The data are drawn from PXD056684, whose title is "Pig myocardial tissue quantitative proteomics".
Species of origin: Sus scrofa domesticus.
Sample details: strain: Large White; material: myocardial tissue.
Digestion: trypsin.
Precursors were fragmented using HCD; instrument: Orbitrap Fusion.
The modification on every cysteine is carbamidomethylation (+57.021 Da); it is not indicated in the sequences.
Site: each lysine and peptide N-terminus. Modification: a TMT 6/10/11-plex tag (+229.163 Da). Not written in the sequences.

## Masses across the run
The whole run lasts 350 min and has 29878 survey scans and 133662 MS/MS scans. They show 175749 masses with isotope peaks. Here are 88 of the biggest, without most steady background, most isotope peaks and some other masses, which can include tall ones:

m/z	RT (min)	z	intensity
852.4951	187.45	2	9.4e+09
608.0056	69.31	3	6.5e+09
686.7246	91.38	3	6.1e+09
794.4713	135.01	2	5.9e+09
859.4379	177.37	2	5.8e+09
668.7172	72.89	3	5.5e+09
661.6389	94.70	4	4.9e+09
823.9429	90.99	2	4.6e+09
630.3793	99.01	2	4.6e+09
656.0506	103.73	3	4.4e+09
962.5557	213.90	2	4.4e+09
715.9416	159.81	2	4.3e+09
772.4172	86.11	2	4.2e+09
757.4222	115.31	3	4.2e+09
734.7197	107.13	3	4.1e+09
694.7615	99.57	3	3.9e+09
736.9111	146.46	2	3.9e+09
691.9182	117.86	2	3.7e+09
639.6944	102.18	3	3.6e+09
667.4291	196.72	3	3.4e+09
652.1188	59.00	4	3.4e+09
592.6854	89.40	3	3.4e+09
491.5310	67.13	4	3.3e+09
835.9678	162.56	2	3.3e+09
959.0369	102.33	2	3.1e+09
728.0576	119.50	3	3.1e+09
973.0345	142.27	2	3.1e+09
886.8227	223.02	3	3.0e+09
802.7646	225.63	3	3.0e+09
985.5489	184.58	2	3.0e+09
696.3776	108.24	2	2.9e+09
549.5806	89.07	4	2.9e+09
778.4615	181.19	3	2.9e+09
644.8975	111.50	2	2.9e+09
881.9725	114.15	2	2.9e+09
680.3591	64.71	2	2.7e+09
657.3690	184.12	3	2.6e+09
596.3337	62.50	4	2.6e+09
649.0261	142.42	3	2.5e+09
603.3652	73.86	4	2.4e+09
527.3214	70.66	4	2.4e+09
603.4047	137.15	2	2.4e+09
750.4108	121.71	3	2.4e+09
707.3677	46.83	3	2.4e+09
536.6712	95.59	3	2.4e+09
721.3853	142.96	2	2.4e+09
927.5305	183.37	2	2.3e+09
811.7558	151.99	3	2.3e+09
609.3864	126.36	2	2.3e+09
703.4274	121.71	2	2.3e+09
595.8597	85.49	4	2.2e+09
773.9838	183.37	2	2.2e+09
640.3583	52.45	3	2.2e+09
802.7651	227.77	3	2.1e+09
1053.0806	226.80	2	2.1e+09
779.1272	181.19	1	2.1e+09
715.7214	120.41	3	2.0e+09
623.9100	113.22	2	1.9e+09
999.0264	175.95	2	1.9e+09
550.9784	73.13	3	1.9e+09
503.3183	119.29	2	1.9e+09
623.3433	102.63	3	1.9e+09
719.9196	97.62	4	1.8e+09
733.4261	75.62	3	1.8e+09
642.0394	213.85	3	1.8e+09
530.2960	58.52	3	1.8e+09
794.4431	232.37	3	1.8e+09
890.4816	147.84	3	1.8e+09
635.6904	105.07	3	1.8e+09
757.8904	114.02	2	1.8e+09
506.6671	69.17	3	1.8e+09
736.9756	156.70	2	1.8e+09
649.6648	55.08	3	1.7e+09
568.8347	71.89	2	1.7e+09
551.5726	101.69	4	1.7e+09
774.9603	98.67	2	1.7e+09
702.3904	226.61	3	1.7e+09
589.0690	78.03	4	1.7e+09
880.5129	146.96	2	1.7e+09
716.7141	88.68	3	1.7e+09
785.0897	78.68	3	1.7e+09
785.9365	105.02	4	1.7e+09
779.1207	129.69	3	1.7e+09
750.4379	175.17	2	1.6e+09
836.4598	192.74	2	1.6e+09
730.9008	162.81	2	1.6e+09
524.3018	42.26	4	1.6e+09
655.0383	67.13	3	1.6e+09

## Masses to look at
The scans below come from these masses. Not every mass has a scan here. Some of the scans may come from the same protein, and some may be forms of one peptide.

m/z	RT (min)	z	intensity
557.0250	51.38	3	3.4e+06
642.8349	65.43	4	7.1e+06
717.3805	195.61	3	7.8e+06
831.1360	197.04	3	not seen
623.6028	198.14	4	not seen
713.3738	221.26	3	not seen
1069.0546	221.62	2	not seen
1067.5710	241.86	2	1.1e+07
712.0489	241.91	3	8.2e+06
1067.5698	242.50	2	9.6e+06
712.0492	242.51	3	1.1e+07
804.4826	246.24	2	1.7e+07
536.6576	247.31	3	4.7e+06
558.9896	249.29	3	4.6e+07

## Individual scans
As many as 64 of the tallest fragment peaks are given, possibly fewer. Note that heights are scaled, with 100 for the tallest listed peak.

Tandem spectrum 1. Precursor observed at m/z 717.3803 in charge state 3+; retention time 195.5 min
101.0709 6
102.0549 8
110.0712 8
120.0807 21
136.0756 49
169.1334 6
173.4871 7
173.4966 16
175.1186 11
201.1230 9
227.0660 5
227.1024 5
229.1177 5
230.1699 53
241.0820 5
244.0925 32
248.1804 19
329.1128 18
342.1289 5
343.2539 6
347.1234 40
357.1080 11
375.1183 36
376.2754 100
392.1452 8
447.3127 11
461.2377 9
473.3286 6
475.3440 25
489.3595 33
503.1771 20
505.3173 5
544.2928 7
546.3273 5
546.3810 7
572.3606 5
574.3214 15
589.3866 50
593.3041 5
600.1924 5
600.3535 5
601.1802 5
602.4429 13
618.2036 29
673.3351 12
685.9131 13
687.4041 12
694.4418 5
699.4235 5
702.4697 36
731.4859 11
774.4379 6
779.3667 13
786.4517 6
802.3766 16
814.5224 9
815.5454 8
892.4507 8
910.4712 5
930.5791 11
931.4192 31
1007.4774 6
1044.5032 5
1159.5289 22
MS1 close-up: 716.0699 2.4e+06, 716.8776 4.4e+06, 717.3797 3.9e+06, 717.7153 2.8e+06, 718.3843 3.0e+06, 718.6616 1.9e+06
Peaks accounted for:
ion	m/z
imm E	102.0549
tag ion	230.1699
y1	376.2754
y2	489.3595
b4	544.2928
y3	602.4429
b5	673.3351
y4	731.4859
b6	802.3766
y5-CH4SO	814.5224
b7	931.4192
b8	1044.5032
b9	1159.5289
Best match: GAGEEEEIDIM(+15.99)ELLK
Confidence: confident
Could also be: n/a

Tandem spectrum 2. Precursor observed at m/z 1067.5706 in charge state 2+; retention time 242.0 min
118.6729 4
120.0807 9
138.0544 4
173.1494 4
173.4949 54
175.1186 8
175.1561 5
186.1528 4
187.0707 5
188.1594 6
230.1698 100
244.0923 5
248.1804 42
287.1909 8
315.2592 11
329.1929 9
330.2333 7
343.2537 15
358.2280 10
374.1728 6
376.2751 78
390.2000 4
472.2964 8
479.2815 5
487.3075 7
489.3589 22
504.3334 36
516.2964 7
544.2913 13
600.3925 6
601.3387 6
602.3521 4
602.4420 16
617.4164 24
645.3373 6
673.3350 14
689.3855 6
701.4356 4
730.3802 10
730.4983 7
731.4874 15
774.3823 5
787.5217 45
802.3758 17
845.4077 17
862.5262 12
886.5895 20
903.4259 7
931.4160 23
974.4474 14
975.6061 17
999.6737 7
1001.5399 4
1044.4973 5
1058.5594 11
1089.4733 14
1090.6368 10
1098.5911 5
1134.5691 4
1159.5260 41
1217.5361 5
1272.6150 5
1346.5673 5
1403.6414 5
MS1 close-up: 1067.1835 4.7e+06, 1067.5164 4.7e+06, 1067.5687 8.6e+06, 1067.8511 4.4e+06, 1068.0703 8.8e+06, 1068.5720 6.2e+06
Against scan 1, the neutral mass is about 15.99 Da lighter. Shared peaks include scan 1's b6, b7, b8, b9, y1, y2, y3 and y4.
Peaks accounted for:
ion	m/z
tag ion	230.1698
b1	287.1909
a2	330.2333
b2	358.2280
internal IME	374.1728
y1	376.2751
y2	489.3589
a4	516.2964
b4	544.2913
y3	602.4420
a5	645.3373
b5	673.3350
y4	731.4874
a6	774.3823
b6	802.3758
y5	862.5262
a7	903.4259
b7	931.4160
y6	975.6061
b8	1044.4973
prec-H2O++	1058.5594
y7	1090.6368
b9	1159.5260
b10	1272.6150
b11	1403.6414
Best match: GAGEEEEIDIMELLK
Confidence: confident
Could also be: n/a
Another precursor seems to contribute: LEEEDEDQEDGESGCTFLVGLIQK [z=3] - b2 472.2964, y2 504.3334, b3 601.3387, y3 617.4164, b4 730.3802, y4 730.4983, y5 787.5217, b5 845.4077, y6 886.5895, b6 974.4474, y7 999.6737, b7 1089.4733, b8 1217.5361, b9 1346.5673

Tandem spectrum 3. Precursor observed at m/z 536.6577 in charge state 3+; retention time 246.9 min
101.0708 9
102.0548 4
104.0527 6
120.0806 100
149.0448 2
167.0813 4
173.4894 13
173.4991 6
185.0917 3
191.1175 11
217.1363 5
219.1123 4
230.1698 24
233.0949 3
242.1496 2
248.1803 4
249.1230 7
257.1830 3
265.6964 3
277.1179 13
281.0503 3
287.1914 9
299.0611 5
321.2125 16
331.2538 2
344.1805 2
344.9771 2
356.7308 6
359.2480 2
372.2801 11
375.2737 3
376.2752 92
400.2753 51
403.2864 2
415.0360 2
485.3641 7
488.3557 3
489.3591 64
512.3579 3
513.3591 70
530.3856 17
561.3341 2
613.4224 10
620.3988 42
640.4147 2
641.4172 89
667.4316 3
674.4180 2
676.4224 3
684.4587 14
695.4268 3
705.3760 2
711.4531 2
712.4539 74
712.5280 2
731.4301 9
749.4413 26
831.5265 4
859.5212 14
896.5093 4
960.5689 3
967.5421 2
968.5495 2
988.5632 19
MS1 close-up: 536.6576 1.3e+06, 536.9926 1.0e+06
Peaks accounted for:
ion	m/z
imm Q	101.0708
imm E	102.0548
imm M	104.0527
imm F	120.0806
internal AF-CO	191.1175
internal AF	219.1123
tag ion	230.1698
internal LQ	242.1496
internal FE-CO	249.1230
internal FE	277.1179
b1	287.1914
y1-NH3	359.2480
a2	372.2801
y1	376.2752
b2	400.2753
a3	485.3641
y2	489.3591
b3	513.3591
a4	613.4224
y3	620.3988
b4	641.4172
a5	684.4587
b5-NH3	695.4268
b5	712.4539
y4-H2O	731.4301
y4	749.4413
a6	831.5265
b6	859.5212
y5	896.5093
a7	960.5689
y6	967.5421
y6 isotope	968.5495
b7	988.5632
Best match: GLLQAFEMLK
Confidence: confident
Could also be: n/a

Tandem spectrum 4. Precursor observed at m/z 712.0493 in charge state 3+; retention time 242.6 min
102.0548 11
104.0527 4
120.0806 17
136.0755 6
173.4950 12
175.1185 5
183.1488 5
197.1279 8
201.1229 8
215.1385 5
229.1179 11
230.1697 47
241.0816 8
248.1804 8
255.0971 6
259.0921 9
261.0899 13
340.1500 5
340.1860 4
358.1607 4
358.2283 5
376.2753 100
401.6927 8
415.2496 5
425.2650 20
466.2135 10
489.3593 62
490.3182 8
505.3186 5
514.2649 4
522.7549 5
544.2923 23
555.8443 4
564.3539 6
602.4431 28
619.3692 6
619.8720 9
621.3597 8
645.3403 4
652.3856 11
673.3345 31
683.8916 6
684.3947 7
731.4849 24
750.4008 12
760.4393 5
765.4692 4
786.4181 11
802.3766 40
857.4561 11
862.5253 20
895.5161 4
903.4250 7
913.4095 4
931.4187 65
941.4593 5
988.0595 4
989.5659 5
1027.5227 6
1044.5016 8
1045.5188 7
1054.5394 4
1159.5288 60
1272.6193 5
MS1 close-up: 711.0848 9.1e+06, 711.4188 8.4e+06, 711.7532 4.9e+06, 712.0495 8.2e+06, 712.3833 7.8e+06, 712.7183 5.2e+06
Same neutral mass as scan 2, at another charge. Shared peaks include that scan's b8, b9, b10, y1, y2, y3, y4 and y5.
Peaks accounted for:
ion	m/z
imm E	102.0548
imm M	104.0527
internal ID-CO	201.1229
internal ID	229.1179
tag ion	230.1697
internal EE-H2O	241.0816
internal EE	259.0921
internal ME	261.0899
internal EID-H2O	340.1500
internal EID	358.1607
b2	358.2283
y1	376.2753
b3	415.2496
y2	489.3593
b4	544.2923
y3	602.4431
a5	645.3403
b5	673.3345
y4	731.4849
b6	802.3766
y5	862.5253
a7	903.4250
b7-H2O	913.4095
b7	931.4187
b8	1044.5016
b9	1159.5288
b10	1272.6193
Best match: GAGEEEEIDIMELLK
Confidence: confident
Could also be: n/a
Another precursor seems to contribute: LEEAGGATSVQIEMNK [z=3] - y2 490.3182, y3 621.3597, y4 750.4008, b6 786.4181, b7 857.4561

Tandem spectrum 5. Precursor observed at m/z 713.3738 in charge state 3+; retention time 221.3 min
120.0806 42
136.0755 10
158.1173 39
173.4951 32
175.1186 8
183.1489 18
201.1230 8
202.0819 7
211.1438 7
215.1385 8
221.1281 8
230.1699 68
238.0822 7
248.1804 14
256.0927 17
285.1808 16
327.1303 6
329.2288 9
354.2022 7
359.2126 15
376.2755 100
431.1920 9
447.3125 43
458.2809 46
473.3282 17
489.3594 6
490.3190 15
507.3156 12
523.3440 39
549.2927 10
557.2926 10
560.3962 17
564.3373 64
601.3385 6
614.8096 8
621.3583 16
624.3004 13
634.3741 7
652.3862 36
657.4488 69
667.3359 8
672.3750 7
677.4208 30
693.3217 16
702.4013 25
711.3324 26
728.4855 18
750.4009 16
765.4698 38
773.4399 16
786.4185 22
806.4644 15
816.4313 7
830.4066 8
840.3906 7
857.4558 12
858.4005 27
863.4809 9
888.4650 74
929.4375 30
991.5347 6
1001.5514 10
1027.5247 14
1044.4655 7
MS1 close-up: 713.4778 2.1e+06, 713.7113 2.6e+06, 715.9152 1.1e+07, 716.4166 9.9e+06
Peaks accounted for:
ion	m/z
imm F	120.0806
tag ion	230.1699
y1	376.2755
y2	523.3440
b3	624.3004
y3-H2O	634.3741
y3	652.3862
b4-H2O	693.3217
b4	711.3324
y4	765.4698
a5	830.4066
b5-H2O	840.3906
b5	858.4005
b6	929.4375
b7	1044.4655
Best match: CSFSFAN(+0.98)GTAVLEFK at M+1
Confidence: probable
Could also be: n/a

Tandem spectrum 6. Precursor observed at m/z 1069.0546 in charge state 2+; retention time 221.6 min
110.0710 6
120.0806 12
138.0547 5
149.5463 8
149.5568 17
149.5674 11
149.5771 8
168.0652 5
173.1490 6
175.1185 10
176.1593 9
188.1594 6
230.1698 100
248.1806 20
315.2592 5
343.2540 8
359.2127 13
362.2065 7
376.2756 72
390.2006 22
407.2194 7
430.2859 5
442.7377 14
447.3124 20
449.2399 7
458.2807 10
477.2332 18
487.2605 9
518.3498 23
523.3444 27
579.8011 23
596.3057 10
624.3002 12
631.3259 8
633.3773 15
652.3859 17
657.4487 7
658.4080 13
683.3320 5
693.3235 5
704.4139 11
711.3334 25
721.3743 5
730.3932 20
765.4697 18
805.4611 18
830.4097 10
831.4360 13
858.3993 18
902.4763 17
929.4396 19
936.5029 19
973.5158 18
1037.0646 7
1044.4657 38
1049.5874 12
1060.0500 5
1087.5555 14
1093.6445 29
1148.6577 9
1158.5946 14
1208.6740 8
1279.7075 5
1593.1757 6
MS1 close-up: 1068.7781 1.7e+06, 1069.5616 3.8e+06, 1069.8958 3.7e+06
Peaks accounted for:
ion	m/z
imm F	120.0806
tag ion	230.1698
a1	362.2065
y1	376.2756
b1	390.2006
a2	449.2399
b2	477.2332
y2	523.3444
a3	596.3057
b3	624.3002
y3	652.3859
b4-H2O	693.3235
b4	711.3334
y4	765.4697
a5	830.4097
b5	858.3993
b6	929.4396
b7	1044.4657
prec-H2O++	1060.0500
y8	1093.6445
y9	1208.6740
y10	1279.7075
Best match: CSFSFAN(+0.98)GTAVLEFK
Confidence: confident
Could also be: n/a

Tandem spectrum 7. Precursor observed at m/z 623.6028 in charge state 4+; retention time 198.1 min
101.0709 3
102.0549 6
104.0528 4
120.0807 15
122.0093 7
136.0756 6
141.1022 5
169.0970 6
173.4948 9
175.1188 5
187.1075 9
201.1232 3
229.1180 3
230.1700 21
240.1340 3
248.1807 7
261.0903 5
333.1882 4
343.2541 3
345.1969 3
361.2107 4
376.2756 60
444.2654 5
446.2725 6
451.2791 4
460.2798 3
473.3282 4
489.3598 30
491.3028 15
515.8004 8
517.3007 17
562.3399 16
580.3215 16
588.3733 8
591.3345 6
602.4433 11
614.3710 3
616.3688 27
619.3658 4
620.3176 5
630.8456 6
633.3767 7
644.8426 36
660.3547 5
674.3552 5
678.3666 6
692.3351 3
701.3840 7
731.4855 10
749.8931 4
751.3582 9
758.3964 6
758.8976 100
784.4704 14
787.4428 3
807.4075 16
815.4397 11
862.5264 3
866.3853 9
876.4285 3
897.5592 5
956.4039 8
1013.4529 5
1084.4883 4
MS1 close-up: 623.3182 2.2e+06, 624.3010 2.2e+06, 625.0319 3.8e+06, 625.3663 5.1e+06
Relative to scan 2, this peptide measures about 357.26 Da heavier. Shared peaks include that scan's y1, y2, y3, y4 and y5.
Peaks accounted for:
ion	m/z
imm E	102.0549
imm M	104.0528
internal ID-CO	201.1232
internal ID	229.1180
tag ion	230.1700
internal ME	261.0903
y1	376.2756
b5++	451.2791
y2	489.3598
b6++	515.8004
b7++	580.3215
y3	602.4433
b8++	644.8426
b9++	701.3840
y4	731.4855
b10-H2O++	749.8931
b10++	758.8976
b11++	815.4397
y5	862.5264
Best match: KGAGEEEEIDIMELLK
Confidence: confident
Could also be: n/a

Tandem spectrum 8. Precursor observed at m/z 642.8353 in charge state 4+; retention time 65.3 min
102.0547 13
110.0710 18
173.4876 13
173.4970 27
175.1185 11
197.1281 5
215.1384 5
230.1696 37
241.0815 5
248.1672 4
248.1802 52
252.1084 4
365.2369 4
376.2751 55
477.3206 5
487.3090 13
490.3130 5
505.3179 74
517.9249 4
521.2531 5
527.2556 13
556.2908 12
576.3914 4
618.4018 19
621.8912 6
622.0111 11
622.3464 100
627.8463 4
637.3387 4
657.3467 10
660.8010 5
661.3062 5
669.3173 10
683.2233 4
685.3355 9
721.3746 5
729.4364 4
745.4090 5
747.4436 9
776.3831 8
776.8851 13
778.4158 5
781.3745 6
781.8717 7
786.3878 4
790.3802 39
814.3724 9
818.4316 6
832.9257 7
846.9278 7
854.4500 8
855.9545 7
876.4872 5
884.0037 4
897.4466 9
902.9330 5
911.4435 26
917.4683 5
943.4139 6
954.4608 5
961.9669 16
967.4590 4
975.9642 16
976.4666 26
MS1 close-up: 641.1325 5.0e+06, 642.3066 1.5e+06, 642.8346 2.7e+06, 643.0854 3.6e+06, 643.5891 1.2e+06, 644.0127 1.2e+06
Peaks accounted for:
ion	m/z
imm E	102.0547
imm H	110.0710
tag ion	230.1696
y1	376.2751
y2-H2O	487.3090
y2	505.3179
b11+++	527.2556
b3	556.2908
y3	618.4018
b9-NH3++	660.8010
b9-NH3++ isotope	661.3062
b9++	669.3173
b4	685.3355
y4-H2O	729.4364
y4	747.4436
b11-H2O++	781.3745
b11-NH3++	781.8717
a5	786.3878
b11++	790.3802
b5	814.3724
b12++	846.9278
y5	876.4872
b13-NH3++	902.9330
b13++	911.4435
b6	943.4139
b14-NH3++	967.4590
b14++	975.9642
b14++ isotope	976.4666
Best match: Q(-17.03)SQEEETHRLEIEEIEK
Confidence: unlikely
Could also be: QSQ(-17.03)EEETHRLEIEEIEK - unlikely
Same sequence; the site is what is uncertain.

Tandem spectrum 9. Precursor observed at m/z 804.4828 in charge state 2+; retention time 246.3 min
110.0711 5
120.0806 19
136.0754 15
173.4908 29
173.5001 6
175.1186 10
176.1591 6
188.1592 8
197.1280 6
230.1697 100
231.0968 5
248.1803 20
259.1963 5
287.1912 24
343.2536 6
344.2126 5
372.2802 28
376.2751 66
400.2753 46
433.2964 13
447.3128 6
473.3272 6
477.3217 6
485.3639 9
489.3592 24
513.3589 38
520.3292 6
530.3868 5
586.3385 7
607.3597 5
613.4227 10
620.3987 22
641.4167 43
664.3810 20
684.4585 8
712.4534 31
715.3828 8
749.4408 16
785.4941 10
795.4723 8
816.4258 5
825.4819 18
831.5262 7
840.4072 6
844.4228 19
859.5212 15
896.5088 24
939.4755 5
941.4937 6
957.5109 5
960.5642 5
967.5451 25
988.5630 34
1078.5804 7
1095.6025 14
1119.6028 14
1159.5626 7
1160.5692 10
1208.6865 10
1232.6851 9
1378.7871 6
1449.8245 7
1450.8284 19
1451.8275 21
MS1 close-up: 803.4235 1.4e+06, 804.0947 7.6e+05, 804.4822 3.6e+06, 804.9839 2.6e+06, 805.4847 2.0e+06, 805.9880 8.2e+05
Same neutral mass as scan 3, at another charge. Shared peaks include that scan's b6, b7, y1, y2, y3, y4, y5 and y6.
Peaks accounted for:
ion	m/z
imm F	120.0806
tag ion	230.1697
a1	259.1963
b1	287.1912
a2	372.2802
y1	376.2751
b2	400.2753
a3	485.3639
y2	489.3592
b3	513.3589
a4	613.4227
y3	620.3987
b4	641.4167
a5	684.4585
b5	712.4534
y4	749.4408
prec-H2O++	795.4723
a6	831.5262
b6	859.5212
y5	896.5088
a7	960.5642
y6	967.5451
b7	988.5630
y7-NH3	1078.5804
y7	1095.6025
b8	1119.6028
y8	1208.6865
b9	1232.6851
Best match: GLLQAFEMLK
Confidence: confident
Could also be: n/a

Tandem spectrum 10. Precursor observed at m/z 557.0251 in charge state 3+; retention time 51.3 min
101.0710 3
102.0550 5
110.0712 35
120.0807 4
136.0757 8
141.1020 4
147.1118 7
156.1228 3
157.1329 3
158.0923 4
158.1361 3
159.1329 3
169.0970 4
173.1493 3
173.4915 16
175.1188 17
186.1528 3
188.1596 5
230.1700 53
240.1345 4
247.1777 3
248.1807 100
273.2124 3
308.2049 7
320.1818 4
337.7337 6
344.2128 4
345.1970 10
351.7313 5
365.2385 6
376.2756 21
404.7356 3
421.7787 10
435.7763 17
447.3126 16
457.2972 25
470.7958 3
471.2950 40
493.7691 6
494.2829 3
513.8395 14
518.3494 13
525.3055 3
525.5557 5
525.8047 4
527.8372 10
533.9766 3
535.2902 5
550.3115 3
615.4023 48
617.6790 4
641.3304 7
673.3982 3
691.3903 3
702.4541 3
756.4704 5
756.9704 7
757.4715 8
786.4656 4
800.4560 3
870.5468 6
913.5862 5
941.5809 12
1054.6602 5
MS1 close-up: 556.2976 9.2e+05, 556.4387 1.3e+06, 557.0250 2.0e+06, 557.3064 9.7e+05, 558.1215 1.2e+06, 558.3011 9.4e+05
Peaks accounted for:
ion	m/z
tag ion	230.1700
internal PAA	240.1345
y4++	308.2049
b1	345.1970
b2++	351.7313
y1	376.2756
b4++	435.7763
y2	447.3126
b5++	471.2950
y3	518.3494
b6++	527.8372
y4	615.4023
b2	702.4541
b4	870.5468
a5	913.5862
b5	941.5809
b6	1054.6602
Best match: DKPAAIPAAK
Confidence: confident
Could also be: n/a

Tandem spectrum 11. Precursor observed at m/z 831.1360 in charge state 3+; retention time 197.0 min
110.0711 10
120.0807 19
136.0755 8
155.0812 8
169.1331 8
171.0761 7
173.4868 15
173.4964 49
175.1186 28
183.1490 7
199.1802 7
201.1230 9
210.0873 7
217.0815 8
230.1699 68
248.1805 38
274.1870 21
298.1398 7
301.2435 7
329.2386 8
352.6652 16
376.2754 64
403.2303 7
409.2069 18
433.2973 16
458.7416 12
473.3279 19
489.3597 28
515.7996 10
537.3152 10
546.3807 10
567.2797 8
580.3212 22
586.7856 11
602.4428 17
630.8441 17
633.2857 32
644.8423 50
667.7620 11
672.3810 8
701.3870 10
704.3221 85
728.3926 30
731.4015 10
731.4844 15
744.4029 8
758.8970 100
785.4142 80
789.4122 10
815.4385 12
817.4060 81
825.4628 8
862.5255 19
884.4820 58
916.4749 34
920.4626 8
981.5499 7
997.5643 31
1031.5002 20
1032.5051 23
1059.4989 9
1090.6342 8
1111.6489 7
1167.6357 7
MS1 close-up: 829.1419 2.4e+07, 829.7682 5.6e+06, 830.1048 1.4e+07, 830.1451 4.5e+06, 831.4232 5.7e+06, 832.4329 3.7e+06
The same neutral mass as scan 7, in a different charge state. The peaks in common include scan 7's b9++, b10++, b11++, y1, y2, y3, y4 and y5.
Peaks accounted for:
ion	m/z
tag ion	230.1699
y1	376.2754
y2	489.3597
b6++	515.7996
b7++	580.3212
y3	602.4428
b8++	644.8423
b9++	701.3870
y10++	731.4015
y4	731.4844
b10++	758.8970
b11++	815.4385
prec-NH3+++	825.4628
y5	862.5255
y7	1090.6342
Best match: KGAGEEEEIDIMELLK
Confidence: confident
Could also be: n/a
Another precursor seems to contribute: GGCEAIVDTGTSLIVGPVEEVR [z=3] - y1 175.1186, y2 274.1870, y3 403.2303, b4 633.2857, b5 704.3221, y6 728.3926, y7 785.4142, b6 817.4060, y8 884.4820, b7 916.4749, y9 997.5643, b8 1031.5002

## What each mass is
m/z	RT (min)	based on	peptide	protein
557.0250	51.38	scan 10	DKPAAIPAAK	Titin (A0A480SN35)
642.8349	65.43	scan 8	Q(-17.03)SQEEETHRLEIEEIEK (only a guess)	Titin (A0A480SN35), if the peptide is right
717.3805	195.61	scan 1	GAGEEEEIDIM(+15.99)ELLK	Titin (A0A480SN35)
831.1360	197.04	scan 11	KGAGEEEEIDIMELLK	Titin (A0A480SN35)
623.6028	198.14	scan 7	KGAGEEEEIDIMELLK	Titin (A0A480SN35)
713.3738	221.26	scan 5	CSFSFAN(+0.98)GTAVLEFK at M+1	Titin (A0A480SN35)
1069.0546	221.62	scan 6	CSFSFAN(+0.98)GTAVLEFK	Titin (A0A480SN35)
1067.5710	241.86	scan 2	GAGEEEEIDIMELLK	Titin (A0A480SN35)
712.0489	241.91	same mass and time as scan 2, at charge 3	GAGEEEEIDIMELLK	Titin (A0A480SN35)
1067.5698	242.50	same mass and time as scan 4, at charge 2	GAGEEEEIDIMELLK	Titin (A0A480SN35)
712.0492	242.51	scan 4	GAGEEEEIDIMELLK	Titin (A0A480SN35)
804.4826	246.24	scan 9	GLLQAFEMLK	Titin (A0A480SN35)
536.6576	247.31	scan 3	GLLQAFEMLK	Titin (A0A480SN35)
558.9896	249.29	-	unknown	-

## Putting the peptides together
- Scans 1, 2, 3, 4, 5, 6, 7, 9, 10 and 11: 5 peptides of Titin (A0A480SN35). These scans cover residues 3859-3873, 3904-3913, 4036-4051 and 4072-4081 of its 28113 residues. Scan 8 may belong here too.